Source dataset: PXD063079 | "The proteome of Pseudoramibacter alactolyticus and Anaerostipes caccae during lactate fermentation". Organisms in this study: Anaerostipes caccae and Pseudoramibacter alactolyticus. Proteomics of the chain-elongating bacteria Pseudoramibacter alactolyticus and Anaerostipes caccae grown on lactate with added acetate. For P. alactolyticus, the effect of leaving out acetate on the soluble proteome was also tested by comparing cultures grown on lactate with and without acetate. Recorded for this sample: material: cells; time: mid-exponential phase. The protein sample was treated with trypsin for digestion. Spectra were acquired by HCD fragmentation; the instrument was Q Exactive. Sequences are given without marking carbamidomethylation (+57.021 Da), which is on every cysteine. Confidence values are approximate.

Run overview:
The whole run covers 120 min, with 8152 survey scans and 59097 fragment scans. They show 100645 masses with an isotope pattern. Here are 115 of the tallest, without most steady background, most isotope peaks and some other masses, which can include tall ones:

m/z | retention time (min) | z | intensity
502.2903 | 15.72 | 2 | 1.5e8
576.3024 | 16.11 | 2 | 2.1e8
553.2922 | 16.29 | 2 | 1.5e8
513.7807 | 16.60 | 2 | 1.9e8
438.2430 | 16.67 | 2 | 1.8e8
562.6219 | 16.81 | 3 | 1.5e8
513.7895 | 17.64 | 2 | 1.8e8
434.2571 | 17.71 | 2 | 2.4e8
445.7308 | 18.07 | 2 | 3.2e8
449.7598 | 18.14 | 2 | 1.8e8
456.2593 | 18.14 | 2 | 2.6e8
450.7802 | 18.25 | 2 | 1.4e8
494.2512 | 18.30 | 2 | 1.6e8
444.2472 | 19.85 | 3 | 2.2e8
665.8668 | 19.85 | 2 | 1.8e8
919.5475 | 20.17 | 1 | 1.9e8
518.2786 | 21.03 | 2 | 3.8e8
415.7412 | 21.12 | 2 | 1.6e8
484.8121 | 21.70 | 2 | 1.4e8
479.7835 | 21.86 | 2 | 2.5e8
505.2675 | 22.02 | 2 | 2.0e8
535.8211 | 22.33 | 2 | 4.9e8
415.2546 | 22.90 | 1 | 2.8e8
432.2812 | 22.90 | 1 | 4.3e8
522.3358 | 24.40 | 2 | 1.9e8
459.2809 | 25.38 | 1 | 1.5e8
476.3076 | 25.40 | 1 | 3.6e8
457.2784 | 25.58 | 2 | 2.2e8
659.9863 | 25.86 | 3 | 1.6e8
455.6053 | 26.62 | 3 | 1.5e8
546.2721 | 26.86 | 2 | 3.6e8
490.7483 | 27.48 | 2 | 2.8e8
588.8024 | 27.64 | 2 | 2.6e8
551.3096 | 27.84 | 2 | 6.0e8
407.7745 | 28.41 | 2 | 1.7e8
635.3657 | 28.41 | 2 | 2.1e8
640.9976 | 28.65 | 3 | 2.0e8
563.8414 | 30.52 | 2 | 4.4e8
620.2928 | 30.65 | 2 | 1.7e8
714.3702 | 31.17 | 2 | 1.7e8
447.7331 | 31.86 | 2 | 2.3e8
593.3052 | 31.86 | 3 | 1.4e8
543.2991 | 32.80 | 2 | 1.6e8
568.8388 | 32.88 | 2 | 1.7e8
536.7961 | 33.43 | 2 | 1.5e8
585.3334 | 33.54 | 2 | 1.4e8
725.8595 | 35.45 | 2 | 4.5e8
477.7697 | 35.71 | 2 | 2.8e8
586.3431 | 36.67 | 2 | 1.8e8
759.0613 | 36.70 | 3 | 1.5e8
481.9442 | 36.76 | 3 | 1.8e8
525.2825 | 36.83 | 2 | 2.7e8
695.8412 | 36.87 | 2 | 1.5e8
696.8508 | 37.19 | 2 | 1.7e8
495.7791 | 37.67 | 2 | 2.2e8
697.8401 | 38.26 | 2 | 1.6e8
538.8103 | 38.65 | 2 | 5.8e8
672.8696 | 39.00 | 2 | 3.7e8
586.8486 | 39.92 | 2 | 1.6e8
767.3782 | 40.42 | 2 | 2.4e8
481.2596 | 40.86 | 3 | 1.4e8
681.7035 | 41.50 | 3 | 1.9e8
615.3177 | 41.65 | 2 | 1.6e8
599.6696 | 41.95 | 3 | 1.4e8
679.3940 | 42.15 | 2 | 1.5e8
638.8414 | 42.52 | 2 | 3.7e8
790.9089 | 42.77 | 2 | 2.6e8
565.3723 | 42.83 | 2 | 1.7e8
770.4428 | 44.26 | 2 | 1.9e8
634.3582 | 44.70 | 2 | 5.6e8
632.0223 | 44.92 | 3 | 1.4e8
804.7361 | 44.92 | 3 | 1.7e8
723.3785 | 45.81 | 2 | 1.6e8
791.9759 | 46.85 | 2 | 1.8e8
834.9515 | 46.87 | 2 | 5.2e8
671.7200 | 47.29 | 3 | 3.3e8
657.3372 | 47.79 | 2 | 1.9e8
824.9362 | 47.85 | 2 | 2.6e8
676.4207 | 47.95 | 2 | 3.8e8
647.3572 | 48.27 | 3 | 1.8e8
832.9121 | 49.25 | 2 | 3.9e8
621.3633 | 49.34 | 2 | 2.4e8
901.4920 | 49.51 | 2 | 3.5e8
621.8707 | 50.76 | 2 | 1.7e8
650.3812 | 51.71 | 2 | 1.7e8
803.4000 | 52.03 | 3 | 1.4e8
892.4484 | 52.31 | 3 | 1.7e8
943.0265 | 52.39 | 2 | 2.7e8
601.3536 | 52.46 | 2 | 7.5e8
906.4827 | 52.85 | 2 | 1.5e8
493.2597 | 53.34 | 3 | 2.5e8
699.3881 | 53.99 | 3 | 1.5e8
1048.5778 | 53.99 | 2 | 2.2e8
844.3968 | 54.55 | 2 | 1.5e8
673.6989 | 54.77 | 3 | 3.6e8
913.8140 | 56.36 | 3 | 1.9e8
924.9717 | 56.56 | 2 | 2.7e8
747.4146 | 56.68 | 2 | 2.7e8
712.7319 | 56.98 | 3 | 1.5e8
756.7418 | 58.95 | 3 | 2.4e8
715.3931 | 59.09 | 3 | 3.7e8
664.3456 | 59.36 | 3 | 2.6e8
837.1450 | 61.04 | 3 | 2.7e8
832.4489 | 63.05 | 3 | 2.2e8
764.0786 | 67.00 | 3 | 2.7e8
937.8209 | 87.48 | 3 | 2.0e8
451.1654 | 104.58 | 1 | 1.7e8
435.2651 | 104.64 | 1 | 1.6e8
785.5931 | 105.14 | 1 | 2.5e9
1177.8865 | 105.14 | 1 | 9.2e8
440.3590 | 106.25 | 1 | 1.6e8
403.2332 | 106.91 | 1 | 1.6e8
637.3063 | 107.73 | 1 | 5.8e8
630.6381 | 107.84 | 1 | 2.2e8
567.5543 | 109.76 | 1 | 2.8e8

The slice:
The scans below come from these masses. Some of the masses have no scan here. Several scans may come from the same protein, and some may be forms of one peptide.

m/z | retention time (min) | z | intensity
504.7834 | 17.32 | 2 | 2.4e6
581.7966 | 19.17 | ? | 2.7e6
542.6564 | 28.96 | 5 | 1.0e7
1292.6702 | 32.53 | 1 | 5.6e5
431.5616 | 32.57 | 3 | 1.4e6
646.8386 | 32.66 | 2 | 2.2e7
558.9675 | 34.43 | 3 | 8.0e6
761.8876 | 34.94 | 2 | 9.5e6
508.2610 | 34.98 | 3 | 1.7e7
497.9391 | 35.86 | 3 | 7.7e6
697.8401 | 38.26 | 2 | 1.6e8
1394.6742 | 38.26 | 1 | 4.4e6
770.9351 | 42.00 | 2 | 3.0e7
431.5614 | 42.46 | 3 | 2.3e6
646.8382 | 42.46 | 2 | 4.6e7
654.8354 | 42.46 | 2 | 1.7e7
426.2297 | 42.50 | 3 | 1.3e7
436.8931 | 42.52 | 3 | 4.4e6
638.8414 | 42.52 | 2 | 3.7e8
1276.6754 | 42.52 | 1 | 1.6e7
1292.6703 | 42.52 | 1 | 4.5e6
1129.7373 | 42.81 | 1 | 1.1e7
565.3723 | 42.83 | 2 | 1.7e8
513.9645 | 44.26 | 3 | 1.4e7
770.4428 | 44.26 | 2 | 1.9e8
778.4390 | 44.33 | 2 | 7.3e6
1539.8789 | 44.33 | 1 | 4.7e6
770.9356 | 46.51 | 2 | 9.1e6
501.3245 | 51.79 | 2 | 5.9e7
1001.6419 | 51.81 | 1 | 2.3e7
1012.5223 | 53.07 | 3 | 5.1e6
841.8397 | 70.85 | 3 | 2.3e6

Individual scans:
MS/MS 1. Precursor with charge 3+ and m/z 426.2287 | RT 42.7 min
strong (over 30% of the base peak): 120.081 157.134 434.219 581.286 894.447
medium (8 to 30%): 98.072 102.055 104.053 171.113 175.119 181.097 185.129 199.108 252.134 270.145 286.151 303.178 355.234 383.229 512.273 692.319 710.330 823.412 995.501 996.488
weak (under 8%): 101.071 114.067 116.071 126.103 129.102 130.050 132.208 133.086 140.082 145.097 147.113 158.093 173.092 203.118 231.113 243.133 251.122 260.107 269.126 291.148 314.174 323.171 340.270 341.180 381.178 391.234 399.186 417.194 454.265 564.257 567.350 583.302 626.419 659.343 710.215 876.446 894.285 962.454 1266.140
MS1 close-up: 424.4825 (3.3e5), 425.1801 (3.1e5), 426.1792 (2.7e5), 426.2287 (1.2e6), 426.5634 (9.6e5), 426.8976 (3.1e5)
Suggested sequence: AIPTAIEFMQR, probability 99%
Source protein: Glycolate oxidase, subunit GlcD (ANACAC_01353, B0MCR1, Anaerostipes caccae)
Fragment ions: 101.071 (immonium Q), 102.055 (immonium E), 104.053 (immonium M), 120.081 (immonium F), 145.097 (TA-CO internal), 157.134 (a2+), 158.093 (y1-NH3+), 171.113 (PT-CO internal), 173.092 (TA internal), 175.119 (y1+), 181.097 (PT-H2O internal), 185.129 (b2+), 199.108 (PT internal), 243.133 (IE internal), 252.134 (PTA-H2O internal), 260.107 (MQ internal), 270.145 (PTA internal), 286.151 (y2-NH3+), 291.148 (y4++), 303.178 (y2+), 314.174 (AIE internal), 355.234 (a4+), 383.229 (b4+), 417.194 (y3-NH3+), 434.219 (y3+), 454.265 (b5+), 512.273 (PTAIE internal), 564.257 (y4-NH3+), 567.350 (b6+), 581.286 (y4+), 659.343 (PTAIEF internal), 692.319 (y5-H2O+), 710.330 (y5+), 823.412 (y6+), 876.446 (y7-H2O+), 894.447 (y7+), 995.501 (y8+)

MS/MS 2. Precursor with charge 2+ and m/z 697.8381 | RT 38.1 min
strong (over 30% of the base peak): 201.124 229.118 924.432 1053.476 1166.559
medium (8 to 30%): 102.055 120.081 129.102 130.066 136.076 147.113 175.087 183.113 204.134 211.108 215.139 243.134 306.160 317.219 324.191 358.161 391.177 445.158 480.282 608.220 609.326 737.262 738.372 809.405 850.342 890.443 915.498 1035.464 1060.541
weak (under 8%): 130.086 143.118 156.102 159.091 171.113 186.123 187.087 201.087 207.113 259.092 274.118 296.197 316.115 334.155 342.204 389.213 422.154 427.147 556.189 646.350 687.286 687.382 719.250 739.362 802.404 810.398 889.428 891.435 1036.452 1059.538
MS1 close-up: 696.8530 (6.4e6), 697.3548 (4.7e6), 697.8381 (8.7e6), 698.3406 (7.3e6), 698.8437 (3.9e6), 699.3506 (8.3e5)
Suggested sequence: EVIEDAEEYLGK, probability 99%
Source protein: Glycolate oxidase, subunit GlcD (ANACAC_01353, B0MCR1, Anaerostipes caccae)
Fragment ions: 102.055 (a1+), 129.102 (y1-H2O+), 130.086 (y1-NH3+), 136.076 (immonium Y), 143.118 (LG-CO internal), 147.113 (y1+), 171.113 (LG internal), 186.123 (y2-H2O+), 201.087 (AE internal), 201.124 (a2+), 204.134 (y2+), 211.108 (b2-H2O+), 215.139 (IE-CO internal), 229.118 (b2+), 243.134 (IE internal), 259.092 (EE internal), 316.115 (EDA internal), 317.219 (y3+), 324.191 (b3-H2O+), 342.204 (b3+), 358.161 (IED internal), 422.154 (EEY internal), 445.158 (EDAE internal), 480.282 (y4+), 609.326 (y5+), 738.372 (y6+), 809.405 (y7+), 924.432 (y8+), 1035.464 (y9-H2O+), 1036.452 (y9-NH3+), 1053.476 (y9+), 1166.559 (y10+)
Further peaks fit a co-eluting peptide: FWGLGADGTVGANK [z=2] - 334.155 (b2+), 389.213 (y4+), 391.177 (b3+), 646.350 (y7+), 1059.538 (y12+)

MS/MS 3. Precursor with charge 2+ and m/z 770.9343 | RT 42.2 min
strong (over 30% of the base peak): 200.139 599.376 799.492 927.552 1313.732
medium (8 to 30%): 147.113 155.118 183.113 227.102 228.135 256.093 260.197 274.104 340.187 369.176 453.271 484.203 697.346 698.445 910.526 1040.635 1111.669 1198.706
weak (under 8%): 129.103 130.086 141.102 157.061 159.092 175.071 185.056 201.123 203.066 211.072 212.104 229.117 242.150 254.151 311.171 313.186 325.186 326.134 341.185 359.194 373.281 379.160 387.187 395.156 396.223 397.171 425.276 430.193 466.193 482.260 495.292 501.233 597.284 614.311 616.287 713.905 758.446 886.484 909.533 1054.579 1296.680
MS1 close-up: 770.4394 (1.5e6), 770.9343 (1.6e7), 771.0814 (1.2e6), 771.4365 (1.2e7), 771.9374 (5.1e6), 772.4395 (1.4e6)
Suggested sequence: NLN[Deamidated]SAIQTVPEIIK, probability 99%
Source protein: Glycolate oxidase, subunit GlcD (ANACAC_01353, B0MCR1, Anaerostipes caccae)
Fragment ions: 129.103 (y1-H2O+), 130.086 (y1-NH3+), 147.113 (y1+), 175.071 (N[Deamidated]S-CO internal), 183.113 (TV-H2O internal), 185.056 (N[Deamidated]S-H2O internal), 200.139 (a2+), 201.123 (TV internal), 203.066 (N[Deamidated]S internal), 227.102 (PE internal), 228.135 (b2+), 229.117 (LN[Deamidated] internal), 242.150 (IQ internal), 256.093 (N[Deamidated]SA-H2O internal), 260.197 (y2+), 274.104 (N[Deamidated]SA internal), 313.186 (AIQ internal), 326.134 (b3-NH3+), 340.187 (PEI internal), 373.281 (y3+), 387.187 (LN[Deamidated]SA internal), 430.193 (b4+), 453.271 (PEII internal), 484.203 (b5-NH3+), 501.233 (b5+), 597.284 (b6-NH3+), 599.376 (y5+), 614.311 (b6+), 698.445 (y6+), 713.905 (y13++), 799.492 (y7+), 909.533 (y8-H2O+), 910.526 (y8-NH3+), 927.552 (y8+), 1040.635 (y9+), 1111.669 (y10+), 1198.706 (y11+), 1313.732 (y12+)

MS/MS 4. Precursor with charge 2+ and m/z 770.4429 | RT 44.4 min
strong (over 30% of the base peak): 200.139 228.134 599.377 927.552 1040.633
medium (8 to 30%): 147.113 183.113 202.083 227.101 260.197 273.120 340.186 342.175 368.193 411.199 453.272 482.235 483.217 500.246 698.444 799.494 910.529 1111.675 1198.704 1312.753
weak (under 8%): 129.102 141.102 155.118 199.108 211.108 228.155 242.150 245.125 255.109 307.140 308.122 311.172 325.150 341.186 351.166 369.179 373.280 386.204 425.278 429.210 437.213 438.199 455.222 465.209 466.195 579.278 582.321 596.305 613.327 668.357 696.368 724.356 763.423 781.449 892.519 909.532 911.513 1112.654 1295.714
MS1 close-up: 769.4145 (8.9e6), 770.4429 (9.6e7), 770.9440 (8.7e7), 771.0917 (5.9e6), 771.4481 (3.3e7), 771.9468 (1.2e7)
Against scan 3, the neutral mass is about 0.98 Da lighter. Recurring here: that scan's y3+, y5+, y6+, y7+, y8+, y9+, y10+ and y11+. Shifted by that mass: that scan's b4+ to 429.210, b5+ to 500.246, b6+ to 613.327, y12+ to 1312.753.
Suggested sequence: NLNSAIQTVPEIIK, probability 99%
Source protein: Glycolate oxidase, subunit GlcD (ANACAC_01353, B0MCR1, Anaerostipes caccae)
Fragment ions: 129.102 (y1-H2O+), 147.113 (y1+), 199.108 (PE-CO internal), 200.139 (a2+), 202.083 (NS internal), 211.108 (b2-NH3+), 227.101 (PE internal), 228.134 (b2+), 242.150 (IQ internal), 255.109 (NSA-H2O internal), 260.197 (y2+), 273.120 (NSA internal), 325.150 (b3-NH3+), 340.186 (PEI internal), 342.175 (b3+), 373.280 (y3+), 386.204 (LNSA internal), 411.199 (b4-H2O+), 429.210 (b4+), 453.272 (PEII internal), 482.235 (b5-H2O+), 483.217 (b5-NH3+), 500.246 (b5+), 596.305 (b6-NH3+), 599.377 (y5+), 613.327 (b6+), 698.444 (y6+), 724.356 (b7-NH3+), 799.494 (y7+), 909.532 (y8-H2O+), 910.529 (y8-NH3+), 927.552 (y8+), 1040.633 (y9+), 1111.675 (y10+), 1198.704 (y11+), 1295.714 (y12-NH3+), 1312.753 (y12+)

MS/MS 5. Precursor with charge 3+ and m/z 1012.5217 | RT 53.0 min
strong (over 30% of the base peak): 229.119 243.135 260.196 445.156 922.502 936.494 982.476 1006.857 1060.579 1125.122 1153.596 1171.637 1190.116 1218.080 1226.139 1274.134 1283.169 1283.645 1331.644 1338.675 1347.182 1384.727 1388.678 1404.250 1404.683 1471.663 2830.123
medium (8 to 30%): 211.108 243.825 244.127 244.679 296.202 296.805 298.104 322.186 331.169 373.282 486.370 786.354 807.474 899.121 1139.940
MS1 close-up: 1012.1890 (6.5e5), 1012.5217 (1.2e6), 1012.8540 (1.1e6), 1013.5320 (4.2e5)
Suggested sequence: EVIEDAEEYLGKKFPDHQADAYLLLK isolated at M+1, probability 90%
Source protein: Glycolate oxidase, subunit GlcD (ANACAC_01353, B0MCR1, Anaerostipes caccae)
Fragment ions: 211.108 (b2-H2O+), 229.119 (b2+), 260.196 (y2+), 373.282 (y3+), 445.156 (EDAE internal), 486.370 (y4+), 786.354 (b7+), 922.502 (y16++), 1060.579 (y18++), 1125.122 (y19++), 1171.637 (y10+), 1274.134 (y22-NH3++), 1331.644 (b23++), 1338.675 (y23-NH3++), 1347.182 (y23++)

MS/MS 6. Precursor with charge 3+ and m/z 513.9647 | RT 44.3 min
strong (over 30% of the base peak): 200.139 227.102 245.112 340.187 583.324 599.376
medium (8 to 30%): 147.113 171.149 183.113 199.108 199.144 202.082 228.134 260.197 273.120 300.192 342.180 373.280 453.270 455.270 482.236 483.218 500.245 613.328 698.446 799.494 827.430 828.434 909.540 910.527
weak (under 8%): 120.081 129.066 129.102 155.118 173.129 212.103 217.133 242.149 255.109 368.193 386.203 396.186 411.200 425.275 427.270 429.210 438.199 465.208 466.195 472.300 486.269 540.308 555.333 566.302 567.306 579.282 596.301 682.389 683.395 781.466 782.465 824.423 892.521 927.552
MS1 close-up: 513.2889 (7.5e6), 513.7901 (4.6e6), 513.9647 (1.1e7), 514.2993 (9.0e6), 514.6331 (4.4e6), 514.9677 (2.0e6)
Same neutral mass as scan 4, at another charge and at about the same time. Recurring here: scan 4's b6+, y1+, y2+, y3+, y5+, y6+, y7+ and y8+.
Suggested sequence: NLNSAIQTVPEIIK, probability 99%
Source protein: Glycolate oxidase, subunit GlcD (ANACAC_01353, B0MCR1, Anaerostipes caccae)
Fragment ions: 129.102 (y1-H2O+), 147.113 (y1+), 199.108 (PE-CO internal), 200.139 (a2+), 202.082 (NS internal), 227.102 (PE internal), 228.134 (b2+), 242.149 (IQ internal), 255.109 (NSA-H2O internal), 260.197 (y2+), 273.120 (NSA internal), 300.192 (y5++), 340.187 (PEI internal), 342.180 (b3+), 373.280 (y3+), 386.203 (LNSA internal), 411.200 (b4-H2O+), 429.210 (b4+), 453.270 (PEII internal), 455.270 (y8-H2O++), 482.236 (b5-H2O+), 483.218 (b5-NH3+), 500.245 (b5+), 596.301 (b6-NH3+), 599.376 (y5+), 613.328 (b6+), 698.446 (y6+), 782.465 (y7-NH3+), 799.494 (y7+), 824.423 (b8-H2O+), 909.540 (y8-H2O+), 910.527 (y8-NH3+), 927.552 (y8+)

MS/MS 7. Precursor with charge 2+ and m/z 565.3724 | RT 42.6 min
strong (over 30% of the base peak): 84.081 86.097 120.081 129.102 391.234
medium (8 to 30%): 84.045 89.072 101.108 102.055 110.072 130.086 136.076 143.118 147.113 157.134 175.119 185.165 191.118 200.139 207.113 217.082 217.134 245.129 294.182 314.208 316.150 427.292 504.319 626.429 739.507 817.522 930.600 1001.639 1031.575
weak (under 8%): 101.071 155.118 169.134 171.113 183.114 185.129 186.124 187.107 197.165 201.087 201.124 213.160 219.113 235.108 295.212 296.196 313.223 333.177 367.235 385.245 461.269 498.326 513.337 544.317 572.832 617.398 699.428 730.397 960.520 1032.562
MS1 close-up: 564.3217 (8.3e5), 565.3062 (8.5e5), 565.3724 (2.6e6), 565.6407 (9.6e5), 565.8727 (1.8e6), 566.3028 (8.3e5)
Suggested sequence: KAISLLIPFK, probability 99%
Source protein: Glycolate oxidase, subunit GlcD (ANACAC_01353, B0MCR1, Anaerostipes caccae)
Fragment ions: 84.081 (immonium K-NH3), 86.097 (immonium L/I), 101.108 (a1+), 120.081 (immonium F), 129.102 (y1-H2O+), 130.086 (y1-NH3+), 147.113 (y1+), 157.134 (AI-CO internal), 183.114 (b2-NH3+), 185.129 (AI internal), 200.139 (b2+), 201.124 (IS internal), 217.134 (PF-CO internal), 245.129 (PF internal), 294.182 (y2+), 295.212 (b3-H2O+), 296.196 (b3-NH3+), 313.223 (b3+), 314.208 (ISL internal), 385.245 (AISL internal), 391.234 (y3+), 427.292 (ISLL internal), 504.319 (y4+), 513.337 (b5+), 617.398 (y5+), 626.429 (b6+), 739.507 (b7+), 817.522 (y7+), 930.600 (y8+), 1001.639 (y9+)

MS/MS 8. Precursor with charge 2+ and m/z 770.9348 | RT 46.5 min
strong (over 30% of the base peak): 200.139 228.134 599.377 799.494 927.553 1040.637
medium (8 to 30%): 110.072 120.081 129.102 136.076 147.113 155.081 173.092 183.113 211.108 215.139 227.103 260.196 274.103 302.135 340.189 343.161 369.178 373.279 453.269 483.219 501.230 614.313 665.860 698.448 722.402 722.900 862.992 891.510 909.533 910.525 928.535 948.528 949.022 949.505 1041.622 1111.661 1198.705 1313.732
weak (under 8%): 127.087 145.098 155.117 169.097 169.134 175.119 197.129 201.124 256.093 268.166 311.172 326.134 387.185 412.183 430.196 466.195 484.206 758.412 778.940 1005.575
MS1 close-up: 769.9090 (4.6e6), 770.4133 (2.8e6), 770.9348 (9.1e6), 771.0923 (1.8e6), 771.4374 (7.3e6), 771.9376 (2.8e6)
Same precursor as scan 3, but 4 min later. The peaks in common include scan 3's y5+, y6+, y7+, y8+, y9+, y10+, y11+ and y12+.
Suggested sequence: NLN[Deamidated]SAIQTVPEIIK, probability 99%
Source protein: Glycolate oxidase, subunit GlcD (ANACAC_01353, B0MCR1, Anaerostipes caccae)
Fragment ions: 129.102 (y1-H2O+), 147.113 (y1+), 169.134 (VP-CO internal), 183.113 (TV-H2O internal), 197.129 (VP internal), 200.139 (a2+), 201.124 (TV internal), 211.108 (b2-NH3+), 227.103 (PE internal), 228.134 (b2+), 256.093 (N[Deamidated]SA-H2O internal), 260.196 (y2+), 274.103 (N[Deamidated]SA internal), 326.134 (b3-NH3+), 340.189 (PEI internal), 343.161 (b3+), 373.279 (y3+), 387.185 (LN[Deamidated]SA internal), 412.183 (b4-H2O+), 430.196 (b4+), 453.269 (PEII internal), 483.219 (b5-H2O+), 484.206 (b5-NH3+), 501.230 (b5+), 599.377 (y5+), 614.313 (b6+), 698.448 (y6+), 799.494 (y7+), 909.533 (y8-H2O+), 910.525 (y8-NH3+), 927.553 (y8+), 1040.637 (y9+), 1111.661 (y10+), 1198.705 (y11+), 1313.732 (y12+)

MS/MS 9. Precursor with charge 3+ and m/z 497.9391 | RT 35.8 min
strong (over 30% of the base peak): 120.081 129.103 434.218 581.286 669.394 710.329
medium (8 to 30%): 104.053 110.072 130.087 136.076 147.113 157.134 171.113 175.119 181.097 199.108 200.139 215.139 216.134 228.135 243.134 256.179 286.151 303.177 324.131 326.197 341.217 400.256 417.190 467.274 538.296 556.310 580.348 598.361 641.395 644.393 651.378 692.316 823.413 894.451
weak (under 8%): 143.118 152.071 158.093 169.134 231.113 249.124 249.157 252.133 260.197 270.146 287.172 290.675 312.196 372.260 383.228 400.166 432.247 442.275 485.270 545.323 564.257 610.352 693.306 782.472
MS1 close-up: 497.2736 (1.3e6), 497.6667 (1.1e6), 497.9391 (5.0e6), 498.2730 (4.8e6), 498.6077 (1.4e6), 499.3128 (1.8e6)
Compared with scan 1, the neutral mass is about 215.13 Da heavier. Recurring here: scan 1's y1+, y2+, y3+, y4+, y5+, y6+ and y7+. Moved by the same mass: scan 1's b2+ to 400.256 (b4+ here), b4+ to 598.361 (b6+ here), b5+ to 669.394 (b7+ here), b6+ to 782.472 (b8+ here).
Suggested sequence: SKAIPTAIEFMQR, probability 98%
Source protein: Glycolate oxidase, subunit GlcD (ANACAC_01353, B0MCR1, Anaerostipes caccae)
Fragment ions: 104.053 (immonium M), 120.081 (immonium F), 158.093 (y1-NH3+), 175.119 (y1+), 199.108 (b2-NH3+), 200.139 (KA internal), 215.139 (IE-CO internal), 216.134 (b2+), 243.134 (IE internal), 249.157 (b5++), 270.146 (b3-NH3+), 286.151 (y2-NH3+), 287.172 (b3+), 290.675 (b6-H2O++), 303.177 (y2+), 326.197 (b7-H2O++), 372.260 (a4+), 383.228 (b4-NH3+), 400.256 (b4+), 417.190 (y3-NH3+), 434.218 (y3+), 564.257 (y4-NH3+), 580.348 (b6-H2O+), 581.286 (y4+), 598.361 (b6+), 641.395 (a7+), 651.378 (b7-H2O+), 669.394 (b7+), 692.316 (y5-H2O+), 693.306 (y5-NH3+), 710.329 (y5+), 782.472 (b8+), 823.413 (y6+), 894.451 (y7+)

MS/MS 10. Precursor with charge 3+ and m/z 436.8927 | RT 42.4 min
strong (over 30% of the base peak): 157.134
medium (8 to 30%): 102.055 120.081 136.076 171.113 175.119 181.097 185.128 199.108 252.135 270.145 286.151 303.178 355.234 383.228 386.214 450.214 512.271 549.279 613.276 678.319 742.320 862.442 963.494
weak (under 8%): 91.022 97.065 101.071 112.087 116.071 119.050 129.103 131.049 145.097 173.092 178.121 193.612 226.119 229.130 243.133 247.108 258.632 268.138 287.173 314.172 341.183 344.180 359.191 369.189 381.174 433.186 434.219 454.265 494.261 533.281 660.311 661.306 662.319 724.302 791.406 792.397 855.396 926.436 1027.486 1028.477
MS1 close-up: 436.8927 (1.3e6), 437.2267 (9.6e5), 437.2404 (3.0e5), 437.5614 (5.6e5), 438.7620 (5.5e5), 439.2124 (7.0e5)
Against scan 1, the neutral mass is about 31.99 Da heavier. Recurring here: that scan's b2+, b4+, b5+, y1+ and y2+. Shifted by that mass: scan 1's y4+ to 613.276, y5+ to 742.320, y6+ to 855.396, y7+ to 926.436, y8+ to 1027.486.
Suggested sequence: AIPTAIEFM[Dioxidation]QR, probability 65%
Source protein: Glycolate oxidase, subunit GlcD (ANACAC_01353, B0MCR1, Anaerostipes caccae), if the peptide is right
Fragment ions: 101.071 (immonium Q), 102.055 (immonium E), 112.087 (immonium R-NH3), 120.081 (immonium F), 157.134 (a2+), 175.119 (y1+), 185.128 (b2+), 252.135 (PTA-H2O internal), 270.145 (PTA internal), 286.151 (y2-NH3+), 303.178 (y2+), 314.172 (AIE internal), 355.234 (a4+), 383.228 (b4+), 454.265 (b5+), 512.271 (PTAIE internal), 613.276 (y4+), 724.302 (y5-H2O+), 742.320 (y5+), 855.396 (y6+), 926.436 (y7+), 1027.486 (y8+)

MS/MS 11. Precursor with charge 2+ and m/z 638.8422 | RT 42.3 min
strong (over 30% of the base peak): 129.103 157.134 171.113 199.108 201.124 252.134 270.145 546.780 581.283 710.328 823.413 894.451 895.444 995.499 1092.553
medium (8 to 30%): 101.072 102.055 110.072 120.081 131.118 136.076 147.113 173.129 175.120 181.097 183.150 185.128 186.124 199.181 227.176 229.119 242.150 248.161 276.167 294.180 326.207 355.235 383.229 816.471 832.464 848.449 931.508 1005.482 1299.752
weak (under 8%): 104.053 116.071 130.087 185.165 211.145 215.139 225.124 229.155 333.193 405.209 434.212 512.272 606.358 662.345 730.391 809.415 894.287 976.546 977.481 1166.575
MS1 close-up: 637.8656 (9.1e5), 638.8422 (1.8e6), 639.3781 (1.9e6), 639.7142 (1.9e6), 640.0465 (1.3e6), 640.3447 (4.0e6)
Same neutral mass as scan 1, in a different charge state and at about the same time. The peaks in common include that scan's b2+, b4+, y1+, y4+, y5+, y6+, y7+ and y8+.
Suggested sequence: AIPTAIEFMQR, probability 99%
Source protein: Glycolate oxidase, subunit GlcD (ANACAC_01353, B0MCR1, Anaerostipes caccae)
Fragment ions: 101.072 (immonium Q), 102.055 (immonium E), 104.053 (immonium M), 120.081 (immonium F), 157.134 (a2+), 171.113 (PT-CO internal), 175.120 (y1+), 181.097 (PT-H2O internal), 183.150 (IP-CO internal), 185.128 (b2+), 199.108 (PT internal), 211.145 (IP internal), 252.134 (PTA-H2O internal), 270.145 (PTA internal), 355.235 (a4+), 383.229 (b4+), 512.272 (PTAIE internal), 546.780 (y9++), 581.283 (y4+), 710.328 (y5+), 823.413 (y6+), 894.451 (y7+), 977.481 (y8-H2O+), 995.499 (y8+), 1092.553 (y9+)

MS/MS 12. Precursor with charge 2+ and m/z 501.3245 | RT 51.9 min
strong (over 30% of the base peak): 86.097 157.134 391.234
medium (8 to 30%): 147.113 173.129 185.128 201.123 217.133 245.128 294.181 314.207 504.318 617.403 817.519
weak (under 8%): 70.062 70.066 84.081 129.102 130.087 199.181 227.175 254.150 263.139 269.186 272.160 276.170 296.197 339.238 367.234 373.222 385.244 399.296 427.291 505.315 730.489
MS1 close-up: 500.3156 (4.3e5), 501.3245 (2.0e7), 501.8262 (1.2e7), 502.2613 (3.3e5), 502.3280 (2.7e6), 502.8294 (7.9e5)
Compared with scan 7, this peptide measures about 128.10 Da lighter. Recurring here: that scan's y1+, y2+, y3+, y4+, y5+ and y7+. Shifted by that mass: that scan's b3+ to 185.128 (b2+ here), b5+ to 385.244 (b4+ here).
Suggested sequence: AISLLIPFK, probability 99%
Source protein: Glycolate oxidase, subunit GlcD (ANACAC_01353, B0MCR1, Anaerostipes caccae)
Fragment ions: 70.066 (immonium P), 84.081 (immonium K-NH3), 86.097 (immonium L/I), 129.102 (y1-H2O+), 130.087 (y1-NH3+), 147.113 (y1+), 157.134 (a2+), 173.129 (IS-CO internal), 185.128 (b2+), 199.181 (LL-CO internal), 201.123 (IS internal), 217.133 (PF-CO internal), 227.175 (LL internal), 245.128 (PF internal), 254.150 (b3-H2O+), 272.160 (b3+), 276.170 (y2-H2O+), 294.181 (y2+), 296.197 (ISL-H2O internal), 314.207 (ISL internal), 367.234 (b4-H2O+), 373.222 (y3-H2O+), 385.244 (b4+), 391.234 (y3+), 427.291 (ISLL internal), 504.318 (y4+), 617.403 (y5+), 730.489 (y6+), 817.519 (y7+)

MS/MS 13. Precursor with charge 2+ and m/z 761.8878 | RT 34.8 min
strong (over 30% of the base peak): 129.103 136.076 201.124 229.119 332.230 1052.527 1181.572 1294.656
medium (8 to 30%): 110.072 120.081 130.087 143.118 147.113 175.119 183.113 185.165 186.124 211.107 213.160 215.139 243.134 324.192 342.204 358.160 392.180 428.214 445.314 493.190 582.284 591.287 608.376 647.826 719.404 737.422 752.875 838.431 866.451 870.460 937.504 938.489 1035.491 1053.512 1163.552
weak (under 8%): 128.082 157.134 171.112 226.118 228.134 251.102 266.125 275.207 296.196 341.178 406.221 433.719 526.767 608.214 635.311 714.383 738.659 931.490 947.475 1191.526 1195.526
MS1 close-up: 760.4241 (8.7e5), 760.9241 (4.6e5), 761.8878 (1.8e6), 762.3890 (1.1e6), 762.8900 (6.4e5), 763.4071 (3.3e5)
Relative to scan 2, this peptide measures about 128.10 Da heavier. Recurring here: scan 2's b2+, b3+ and y1+. Moved by the same mass: that scan's y2+ to 332.230 (y3+ here), y3+ to 445.314 (y4+ here), y4+ to 608.376 (y5+ here), y5+ to 737.422 (y6+ here), y6+ to 866.451 (y7+ here).
Suggested sequence: EVIEDAEEYLGKK, probability 99%
Source protein: Glycolate oxidase, subunit GlcD (ANACAC_01353, B0MCR1, Anaerostipes caccae)
Fragment ions: 129.103 (y1-H2O+), 130.087 (y1-NH3+), 136.076 (immonium Y), 143.118 (LG-CO internal), 147.113 (y1+), 171.112 (LG internal), 185.165 (VI-CO internal), 186.124 (GK internal), 201.124 (a2+), 211.107 (b2-H2O+), 213.160 (VI internal), 215.139 (IE-CO internal), 229.119 (b2+), 243.134 (IE internal), 275.207 (y2+), 324.192 (b3-H2O+), 332.230 (y3+), 342.204 (b3+), 358.160 (IED internal), 445.314 (y4+), 493.190 (AEEY internal), 526.767 (y9++), 582.284 (y10-H2O++), 591.287 (y10++), 608.376 (y5+), 647.826 (y11++), 719.404 (y6-H2O+), 737.422 (y6+), 752.875 (precursor-H2O++), 866.451 (y7+), 937.504 (y8+), 1035.491 (y9-NH3+), 1052.527 (y9+), 1163.552 (y10-H2O+), 1181.572 (y10+), 1191.526 (b10+), 1294.656 (y11+)

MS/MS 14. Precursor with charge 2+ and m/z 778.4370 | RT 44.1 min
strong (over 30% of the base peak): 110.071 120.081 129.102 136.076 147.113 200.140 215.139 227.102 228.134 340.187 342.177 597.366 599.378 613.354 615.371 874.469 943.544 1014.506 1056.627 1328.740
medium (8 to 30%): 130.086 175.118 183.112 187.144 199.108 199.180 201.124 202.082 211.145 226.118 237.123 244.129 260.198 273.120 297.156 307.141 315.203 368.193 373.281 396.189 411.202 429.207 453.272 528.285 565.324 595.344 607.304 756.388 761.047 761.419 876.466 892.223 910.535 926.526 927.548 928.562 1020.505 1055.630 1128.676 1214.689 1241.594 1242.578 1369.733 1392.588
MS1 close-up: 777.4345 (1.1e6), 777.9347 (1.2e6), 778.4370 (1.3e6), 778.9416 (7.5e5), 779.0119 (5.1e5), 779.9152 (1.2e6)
Compared with scan 6, the neutral mass is about 15.99 Da heavier. The peaks in common include scan 6's b2+, b3+, b4+, y1+, y2+ and y3+. Moved by the same mass: that scan's y5+ to 615.371, y8+ to 943.544.
Suggested sequence: NLNSAIQTVP[Oxidation]EIIK, probability 70%
Source protein: Glycolate oxidase, subunit GlcD (ANACAC_01353, B0MCR1, Anaerostipes caccae), if the peptide is right
Fragment ions: 129.102 (y1-H2O+), 130.086 (y1-NH3+), 147.113 (y1+), 200.140 (a2+), 228.134 (b2+), 260.198 (y2+), 273.120 (NSA internal), 342.177 (b3+), 373.281 (y3+), 411.202 (b4-H2O+), 429.207 (b4+), 597.366 (y5-H2O+), 615.371 (y5+), 926.526 (y8-NH3+), 943.544 (y8+), 1056.627 (y9+), 1214.689 (y11+), 1328.740 (y12+)

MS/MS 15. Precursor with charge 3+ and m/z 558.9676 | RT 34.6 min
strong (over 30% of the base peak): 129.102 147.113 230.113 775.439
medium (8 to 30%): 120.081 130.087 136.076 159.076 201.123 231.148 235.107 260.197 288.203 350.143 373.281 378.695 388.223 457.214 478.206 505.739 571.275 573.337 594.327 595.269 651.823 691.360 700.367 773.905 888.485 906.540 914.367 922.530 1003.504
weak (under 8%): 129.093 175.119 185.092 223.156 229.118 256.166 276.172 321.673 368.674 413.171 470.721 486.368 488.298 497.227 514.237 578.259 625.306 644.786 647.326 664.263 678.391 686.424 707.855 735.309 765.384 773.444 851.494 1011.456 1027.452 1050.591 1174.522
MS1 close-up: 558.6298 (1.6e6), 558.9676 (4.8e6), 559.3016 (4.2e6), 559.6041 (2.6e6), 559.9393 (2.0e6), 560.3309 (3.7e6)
Suggested sequence: no confident match

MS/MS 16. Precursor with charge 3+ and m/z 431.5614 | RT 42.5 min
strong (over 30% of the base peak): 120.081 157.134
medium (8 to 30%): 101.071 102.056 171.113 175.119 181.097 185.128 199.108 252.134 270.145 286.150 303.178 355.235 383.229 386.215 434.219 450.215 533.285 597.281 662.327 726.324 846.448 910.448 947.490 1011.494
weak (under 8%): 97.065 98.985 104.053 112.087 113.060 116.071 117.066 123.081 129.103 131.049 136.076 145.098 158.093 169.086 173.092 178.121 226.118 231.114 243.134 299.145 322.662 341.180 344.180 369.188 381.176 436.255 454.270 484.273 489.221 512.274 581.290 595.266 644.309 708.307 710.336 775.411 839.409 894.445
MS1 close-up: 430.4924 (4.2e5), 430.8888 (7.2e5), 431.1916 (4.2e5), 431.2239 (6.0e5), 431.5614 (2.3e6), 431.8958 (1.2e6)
Against scan 11, the neutral mass is about 15.99 Da heavier. Recurring here: that scan's b2+, b4+ and y1+. Shifted by that mass: that scan's y4+ to 597.281, y5+ to 726.324, y6+ to 839.409, y7+ to 910.448, y8+ to 1011.494.
Suggested sequence: AIPTAIEFM[Oxidation]QR, probability 99%
Source protein: Glycolate oxidase, subunit GlcD (ANACAC_01353, B0MCR1, Anaerostipes caccae)
Fragment ions: 101.071 (immonium Q), 102.056 (immonium E), 104.053 (immonium M), 112.087 (immonium R-NH3), 120.081 (immonium F), 145.098 (TA-CO internal), 157.134 (a2+), 158.093 (y1-NH3+), 171.113 (PT-CO internal), 173.092 (TA internal), 175.119 (y1+), 181.097 (PT-H2O internal), 185.128 (b2+), 199.108 (PT internal), 243.134 (IE internal), 252.134 (PTA-H2O internal), 270.145 (PTA internal), 286.150 (y2-NH3+), 299.145 (y4++), 303.178 (y2+), 355.235 (a4+), 383.229 (b4+), 386.215 (y3-CH4SO+), 436.255 (b5-H2O+), 450.215 (y3+), 454.270 (b5+), 512.274 (PTAIE internal), 533.285 (y4-CH4SO+), 597.281 (y4+), 662.327 (y5-CH4SO+), 726.324 (y5+), 775.411 (y6-CH4SO+), 839.409 (y6+), 846.448 (y7-CH4SO+), 910.448 (y7+), 947.490 (y8-CH4SO+), 1011.494 (y8+)

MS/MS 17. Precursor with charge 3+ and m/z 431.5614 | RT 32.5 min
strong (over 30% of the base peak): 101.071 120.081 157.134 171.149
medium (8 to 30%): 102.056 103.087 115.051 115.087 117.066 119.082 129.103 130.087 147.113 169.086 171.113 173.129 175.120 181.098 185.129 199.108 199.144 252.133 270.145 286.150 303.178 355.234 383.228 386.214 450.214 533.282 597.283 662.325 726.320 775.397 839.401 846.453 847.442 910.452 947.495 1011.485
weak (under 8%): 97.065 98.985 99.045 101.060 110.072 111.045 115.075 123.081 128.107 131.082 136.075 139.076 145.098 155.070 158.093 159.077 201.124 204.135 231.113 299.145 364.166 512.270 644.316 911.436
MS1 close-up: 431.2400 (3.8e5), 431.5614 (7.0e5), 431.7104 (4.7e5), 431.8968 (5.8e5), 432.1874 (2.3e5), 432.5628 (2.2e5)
Same precursor as scan 16, but 10 min earlier. The peaks in common include scan 16's y2+, y3+, y4+, y4++, y5+, y6+, y7+ and y8+.
Suggested sequence: AIPTAIEFM[Oxidation]QR, probability 99%
Source protein: Glycolate oxidase, subunit GlcD (ANACAC_01353, B0MCR1, Anaerostipes caccae)
Fragment ions: 101.071 (immonium Q), 102.056 (immonium E), 120.081 (immonium F), 157.134 (a2+), 158.093 (y1-NH3+), 175.120 (y1+), 185.129 (b2+), 252.133 (PTA-H2O internal), 270.145 (PTA internal), 286.150 (y2-NH3+), 299.145 (y4++), 303.178 (y2+), 355.234 (a4+), 383.228 (b4+), 386.214 (y3-CH4SO+), 450.214 (y3+), 512.270 (PTAIE internal), 533.282 (y4-CH4SO+), 597.283 (y4+), 662.325 (y5-CH4SO+), 726.320 (y5+), 839.401 (y6+), 846.453 (y7-CH4SO+), 910.452 (y7+), 947.495 (y8-CH4SO+), 1011.485 (y8+)

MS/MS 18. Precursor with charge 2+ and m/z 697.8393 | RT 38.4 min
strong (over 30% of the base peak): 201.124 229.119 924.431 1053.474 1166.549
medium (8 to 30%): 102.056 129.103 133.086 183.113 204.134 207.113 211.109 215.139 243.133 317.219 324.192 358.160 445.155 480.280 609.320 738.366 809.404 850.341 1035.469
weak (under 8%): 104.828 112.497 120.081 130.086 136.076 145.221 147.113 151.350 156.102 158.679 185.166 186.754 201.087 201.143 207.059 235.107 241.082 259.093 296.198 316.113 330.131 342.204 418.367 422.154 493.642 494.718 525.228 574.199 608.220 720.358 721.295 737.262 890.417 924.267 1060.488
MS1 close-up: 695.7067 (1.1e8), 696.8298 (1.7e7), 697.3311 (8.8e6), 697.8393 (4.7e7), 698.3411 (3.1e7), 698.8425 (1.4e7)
The same precursor as scan 2 and at about the same time. The peaks in common include scan 2's y3+, y4+, y5+, y6+, y7+, y8+, y9+ and y10+.
Suggested sequence: EVIEDAEEYLGK, probability 99%
Source protein: Glycolate oxidase, subunit GlcD (ANACAC_01353, B0MCR1, Anaerostipes caccae)
Fragment ions: 102.056 (a1+), 129.103 (y1-H2O+), 130.086 (y1-NH3+), 136.076 (immonium Y), 147.113 (y1+), 201.087 (AE internal), 201.124 (a2+), 204.134 (y2+), 211.109 (b2-H2O+), 215.139 (IE-CO internal), 229.119 (b2+), 241.082 (EE-H2O internal), 243.133 (IE internal), 259.093 (EE internal), 316.113 (EDA internal), 317.219 (y3+), 324.192 (b3-H2O+), 330.131 (AEE internal), 342.204 (b3+), 358.160 (IED internal), 422.154 (EEY internal), 445.155 (EDAE internal), 480.280 (y4+), 609.320 (y5+), 720.358 (y6-H2O+), 738.366 (y6+), 809.404 (y7+), 924.431 (y8+), 1035.469 (y9-H2O+), 1053.474 (y9+), 1166.549 (y10+)

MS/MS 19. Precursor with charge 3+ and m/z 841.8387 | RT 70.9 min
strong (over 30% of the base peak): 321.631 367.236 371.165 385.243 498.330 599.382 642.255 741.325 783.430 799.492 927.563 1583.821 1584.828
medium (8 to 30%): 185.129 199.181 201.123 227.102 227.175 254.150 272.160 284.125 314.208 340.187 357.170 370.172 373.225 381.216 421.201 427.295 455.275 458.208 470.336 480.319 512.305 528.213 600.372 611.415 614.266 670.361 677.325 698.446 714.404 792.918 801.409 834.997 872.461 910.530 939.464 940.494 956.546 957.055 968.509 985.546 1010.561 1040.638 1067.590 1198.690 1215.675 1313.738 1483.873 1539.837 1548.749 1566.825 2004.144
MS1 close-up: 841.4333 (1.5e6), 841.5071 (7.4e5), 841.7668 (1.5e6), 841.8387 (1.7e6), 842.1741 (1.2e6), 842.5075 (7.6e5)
Compared with scan 8, the neutral mass is about 982.64 Da heavier. Recurring here: that scan's y5+, y6+, y7+, y8+, y9+, y11+ and y12+. Shifted by that mass: that scan's b5+ to 1483.873 (b14+ here).
Suggested sequence: AISLLIPFKNLN[Deamidated]SAIQTVPEIIK, probability 65% / AISLLIPFKNLNSAIQTVPEIIK isolated at M+1, probability 30%
Source protein: Glycolate oxidase, subunit GlcD (ANACAC_01353, B0MCR1, Anaerostipes caccae)
Fragment ions for the first candidate: 185.129 (b2+), 254.150 (b3-H2O+), 272.160 (b3+), 314.208 (ISL internal), 340.187 (PEI internal), 367.236 (b4-H2O+), 373.225 (PFK internal), 385.243 (b4+), 427.295 (ISLL internal), 455.275 (y8-H2O++), 470.336 (a5+), 480.319 (b5-H2O+), 498.330 (b5+), 512.305 (y9-NH3++), 599.382 (y5+), 611.415 (b6+), 698.446 (y6+), 799.492 (y7+), 910.530 (y8-NH3+), 927.563 (y8+), 957.055 (y17++), 1040.638 (y9+), 1067.590 (b20-NH3++), 1198.690 (y11+), 1313.738 (y12+), 1483.873 (b14+), 2004.144 (b19-H2O+)

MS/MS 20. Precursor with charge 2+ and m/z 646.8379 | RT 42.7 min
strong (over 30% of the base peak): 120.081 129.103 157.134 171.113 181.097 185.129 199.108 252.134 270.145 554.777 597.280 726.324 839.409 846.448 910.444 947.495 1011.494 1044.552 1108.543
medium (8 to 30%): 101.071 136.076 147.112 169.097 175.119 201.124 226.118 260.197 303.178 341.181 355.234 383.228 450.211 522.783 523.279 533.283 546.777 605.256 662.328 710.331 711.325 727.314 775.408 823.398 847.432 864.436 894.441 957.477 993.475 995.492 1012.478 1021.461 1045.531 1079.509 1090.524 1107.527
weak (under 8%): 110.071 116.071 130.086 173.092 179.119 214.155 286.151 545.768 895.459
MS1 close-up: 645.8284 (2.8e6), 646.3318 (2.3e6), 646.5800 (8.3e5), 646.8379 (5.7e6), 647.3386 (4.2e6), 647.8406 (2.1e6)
The same neutral mass as scan 16, in a different charge state and at about the same time. The peaks in common include that scan's y1+, y2+, y3+, y4+, y5+, y6+, y7+ and y8+.
Suggested sequence: AIPTAIEFM[Oxidation]QR, probability 99%
Source protein: Glycolate oxidase, subunit GlcD (ANACAC_01353, B0MCR1, Anaerostipes caccae)
Fragment ions: 101.071 (immonium Q), 120.081 (immonium F), 157.134 (a2+), 171.113 (PT-CO internal), 173.092 (TA internal), 175.119 (y1+), 181.097 (PT-H2O internal), 185.129 (b2+), 199.108 (PT internal), 252.134 (PTA-H2O internal), 270.145 (PTA internal), 286.151 (y2-NH3+), 303.178 (y2+), 355.234 (a4+), 383.228 (b4+), 450.211 (y3+), 533.283 (y4-CH4SO+), 545.768 (y9-H2O++), 554.777 (y9++), 597.280 (y4+), 662.328 (y5-CH4SO+), 726.324 (y5+), 775.408 (y6-CH4SO+), 839.409 (y6+), 846.448 (y7-CH4SO+), 910.444 (y7+), 947.495 (y8-CH4SO+), 993.475 (y8-H2O+), 1011.494 (y8+), 1044.552 (y9-CH4SO+), 1108.543 (y9+)

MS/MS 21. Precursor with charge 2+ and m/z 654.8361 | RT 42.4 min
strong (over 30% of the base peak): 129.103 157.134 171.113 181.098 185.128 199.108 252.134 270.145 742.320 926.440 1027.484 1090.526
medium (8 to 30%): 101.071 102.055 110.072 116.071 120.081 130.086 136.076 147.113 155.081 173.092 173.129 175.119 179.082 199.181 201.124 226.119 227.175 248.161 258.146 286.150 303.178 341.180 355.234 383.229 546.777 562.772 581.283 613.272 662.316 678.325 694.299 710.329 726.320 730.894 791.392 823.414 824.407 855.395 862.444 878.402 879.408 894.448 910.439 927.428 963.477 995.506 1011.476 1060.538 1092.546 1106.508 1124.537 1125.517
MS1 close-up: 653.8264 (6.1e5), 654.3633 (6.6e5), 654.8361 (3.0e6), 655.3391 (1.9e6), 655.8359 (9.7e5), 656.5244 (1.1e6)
Against scan 11, this peptide measures about 31.99 Da heavier. The peaks in common include that scan's b2+, b4+ and y1+. Shifted by that mass: scan 11's y4+ to 613.272, y5+ to 742.320, y6+ to 855.395, y7+ to 926.440, y8+ to 1027.484.
Suggested sequence: AIPTAIEFM[Dioxidation]QR, probability 80%
Source protein: Glycolate oxidase, subunit GlcD (ANACAC_01353, B0MCR1, Anaerostipes caccae), if the peptide is right
Fragment ions: 101.071 (immonium Q), 102.055 (immonium E), 120.081 (immonium F), 157.134 (a2+), 175.119 (y1+), 185.128 (b2+), 252.134 (PTA-H2O internal), 270.145 (PTA internal), 286.150 (y2-NH3+), 303.178 (y2+), 355.234 (a4+), 383.229 (b4+), 562.772 (y9++), 613.272 (y4+), 742.320 (y5+), 855.395 (y6+), 926.440 (y7+), 1027.484 (y8+), 1124.537 (y9+)

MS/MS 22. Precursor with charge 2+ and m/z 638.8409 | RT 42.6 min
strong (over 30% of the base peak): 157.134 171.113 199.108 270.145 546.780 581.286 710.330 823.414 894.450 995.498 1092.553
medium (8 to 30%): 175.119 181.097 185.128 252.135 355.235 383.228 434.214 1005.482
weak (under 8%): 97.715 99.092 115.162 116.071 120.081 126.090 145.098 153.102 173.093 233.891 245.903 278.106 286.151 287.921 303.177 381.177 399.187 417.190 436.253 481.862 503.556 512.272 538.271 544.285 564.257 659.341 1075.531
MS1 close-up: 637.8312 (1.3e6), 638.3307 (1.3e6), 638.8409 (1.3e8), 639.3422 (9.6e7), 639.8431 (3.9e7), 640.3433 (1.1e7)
Same precursor as scan 11 and at about the same time. Recurring here: scan 11's y1+, y4+, y5+, y6+, y7+, y8+, y9+ and y9++.
Suggested sequence: AIPTAIEFMQR, probability 99%
Source protein: Glycolate oxidase, subunit GlcD (ANACAC_01353, B0MCR1, Anaerostipes caccae)
Fragment ions: 120.081 (immonium F), 145.098 (TA-CO internal), 157.134 (a2+), 171.113 (PT-CO internal), 173.093 (TA internal), 175.119 (y1+), 181.097 (PT-H2O internal), 185.128 (b2+), 199.108 (PT internal), 252.135 (PTA-H2O internal), 270.145 (PTA internal), 286.151 (y2-NH3+), 303.177 (y2+), 355.235 (a4+), 383.228 (b4+), 417.190 (y3-NH3+), 434.214 (y3+), 436.253 (b5-H2O+), 512.272 (PTAIE internal), 538.271 (y9-NH3++), 546.780 (y9++), 564.257 (y4-NH3+), 581.286 (y4+), 659.341 (PTAIEF internal), 710.330 (y5+), 823.414 (y6+), 894.450 (y7+), 995.498 (y8+), 1075.531 (y9-NH3+), 1092.553 (y9+)

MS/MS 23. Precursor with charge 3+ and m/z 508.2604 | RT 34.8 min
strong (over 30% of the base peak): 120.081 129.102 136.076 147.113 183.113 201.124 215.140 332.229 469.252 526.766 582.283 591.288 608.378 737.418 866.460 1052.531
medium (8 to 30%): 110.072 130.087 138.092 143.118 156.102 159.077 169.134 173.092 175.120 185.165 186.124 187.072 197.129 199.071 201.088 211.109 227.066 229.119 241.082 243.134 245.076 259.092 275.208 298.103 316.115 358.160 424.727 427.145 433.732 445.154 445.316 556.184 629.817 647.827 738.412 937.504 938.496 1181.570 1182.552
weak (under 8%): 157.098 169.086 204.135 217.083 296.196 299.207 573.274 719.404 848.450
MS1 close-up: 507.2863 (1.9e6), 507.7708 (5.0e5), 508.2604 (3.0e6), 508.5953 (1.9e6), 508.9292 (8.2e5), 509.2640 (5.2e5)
Same neutral mass as scan 13, in a different charge state and at about the same time. Shared peaks include scan 13's y6+, y7+, y8+, y9+, y9++, y10+, y10++ and y11++.
Suggested sequence: EVIEDAEEYLGKK, probability 99%
Source protein: Glycolate oxidase, subunit GlcD (ANACAC_01353, B0MCR1, Anaerostipes caccae)
Fragment ions: 129.102 (y1-H2O+), 130.087 (y1-NH3+), 136.076 (immonium Y), 147.113 (y1+), 159.077 (DA-CO internal), 173.092 (AE-CO internal), 186.124 (GK internal), 187.072 (DA internal), 201.088 (AE internal), 201.124 (a2+), 211.109 (b2-H2O+), 215.140 (IE-CO internal), 217.083 (ED-CO internal), 227.066 (ED-H2O internal), 229.119 (b2+), 241.082 (EE-H2O internal), 243.134 (IE internal), 245.076 (ED internal), 259.092 (EE internal), 275.208 (y2+), 298.103 (EDA-H2O internal), 299.207 (LGK internal), 316.115 (EDA internal), 332.229 (y3+), 358.160 (IED internal), 424.727 (y7-H2O++), 433.732 (y7++), 445.154 (EDAE internal), 445.316 (y4+), 469.252 (y8++), 526.766 (y9++), 582.283 (y10-H2O++), 591.288 (y10++), 608.378 (y5+), 647.827 (y11++), 719.404 (y6-H2O+), 737.418 (y6+), 848.450 (y7-H2O+), 866.460 (y7+), 937.504 (y8+), 1052.531 (y9+), 1181.570 (y10+)

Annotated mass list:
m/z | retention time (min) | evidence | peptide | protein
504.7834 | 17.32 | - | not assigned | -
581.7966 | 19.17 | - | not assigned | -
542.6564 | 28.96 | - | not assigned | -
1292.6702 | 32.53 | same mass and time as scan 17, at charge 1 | AIPTAIEFM[Oxidation]QR | Glycolate oxidase, subunit GlcD (B0MCR1)
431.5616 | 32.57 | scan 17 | AIPTAIEFM[Oxidation]QR | Glycolate oxidase, subunit GlcD (B0MCR1)
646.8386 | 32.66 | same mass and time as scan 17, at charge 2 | AIPTAIEFM[Oxidation]QR | Glycolate oxidase, subunit GlcD (B0MCR1)
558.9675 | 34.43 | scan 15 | not assigned | -
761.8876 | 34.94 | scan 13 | EVIEDAEEYLGKK | Glycolate oxidase, subunit GlcD (B0MCR1)
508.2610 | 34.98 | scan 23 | EVIEDAEEYLGKK | Glycolate oxidase, subunit GlcD (B0MCR1)
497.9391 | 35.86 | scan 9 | SKAIPTAIEFMQR | Glycolate oxidase, subunit GlcD (B0MCR1)
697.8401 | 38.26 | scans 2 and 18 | EVIEDAEEYLGK | Glycolate oxidase, subunit GlcD (B0MCR1)
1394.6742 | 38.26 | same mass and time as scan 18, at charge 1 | EVIEDAEEYLGK | Glycolate oxidase, subunit GlcD (B0MCR1)
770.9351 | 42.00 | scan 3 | NLN[Deamidated]SAIQTVPEIIK | Glycolate oxidase, subunit GlcD (B0MCR1)
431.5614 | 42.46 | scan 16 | AIPTAIEFM[Oxidation]QR | Glycolate oxidase, subunit GlcD (B0MCR1)
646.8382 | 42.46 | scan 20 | AIPTAIEFM[Oxidation]QR | Glycolate oxidase, subunit GlcD (B0MCR1)
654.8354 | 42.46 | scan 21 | AIPTAIEFM[Dioxidation]QR (uncertain) | Glycolate oxidase, subunit GlcD (B0MCR1), if the peptide is right
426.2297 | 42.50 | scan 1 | AIPTAIEFMQR | Glycolate oxidase, subunit GlcD (B0MCR1)
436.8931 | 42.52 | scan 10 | AIPTAIEFM[Dioxidation]QR (uncertain) | Glycolate oxidase, subunit GlcD (B0MCR1), if the peptide is right
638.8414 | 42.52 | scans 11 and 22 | AIPTAIEFMQR | Glycolate oxidase, subunit GlcD (B0MCR1)
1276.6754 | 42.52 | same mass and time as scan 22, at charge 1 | AIPTAIEFMQR | Glycolate oxidase, subunit GlcD (B0MCR1)
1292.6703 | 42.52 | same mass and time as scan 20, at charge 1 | AIPTAIEFM[Oxidation]QR | Glycolate oxidase, subunit GlcD (B0MCR1)
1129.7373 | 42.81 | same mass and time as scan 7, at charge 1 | KAISLLIPFK | Glycolate oxidase, subunit GlcD (B0MCR1)
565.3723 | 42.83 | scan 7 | KAISLLIPFK | Glycolate oxidase, subunit GlcD (B0MCR1)
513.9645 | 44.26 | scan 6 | NLNSAIQTVPEIIK | Glycolate oxidase, subunit GlcD (B0MCR1)
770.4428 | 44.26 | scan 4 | NLNSAIQTVPEIIK | Glycolate oxidase, subunit GlcD (B0MCR1)
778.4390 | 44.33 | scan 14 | NLNSAIQTVP[Oxidation]EIIK (uncertain) | Glycolate oxidase, subunit GlcD (B0MCR1), if the peptide is right
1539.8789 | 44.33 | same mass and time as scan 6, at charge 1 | NLNSAIQTVPEIIK | Glycolate oxidase, subunit GlcD (B0MCR1)
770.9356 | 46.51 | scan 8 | NLN[Deamidated]SAIQTVPEIIK | Glycolate oxidase, subunit GlcD (B0MCR1)
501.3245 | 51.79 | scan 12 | AISLLIPFK | Glycolate oxidase, subunit GlcD (B0MCR1)
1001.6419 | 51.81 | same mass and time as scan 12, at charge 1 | AISLLIPFK | Glycolate oxidase, subunit GlcD (B0MCR1)
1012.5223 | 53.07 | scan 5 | EVIEDAEEYLGKKFPDHQADAYLLLK isolated at M+1 | Glycolate oxidase, subunit GlcD (B0MCR1)
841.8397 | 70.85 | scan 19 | AISLLIPFKNLN[Deamidated]SAIQTVPEIIK (uncertain) | Glycolate oxidase, subunit GlcD (B0MCR1)

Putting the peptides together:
- Scans 1, 2, 3, 4, 5, 6, 7, 8, 9, 11, 12, 13, 16, 17, 18, 19, 20, 22 and 23: 9 peptides of Glycolate oxidase, subunit GlcD (ANACAC_01353, B0MCR1, Anaerostipes caccae). These scans cover residues 223-285 of its 467 residues. Scans 10, 14 and 21 may belong here too.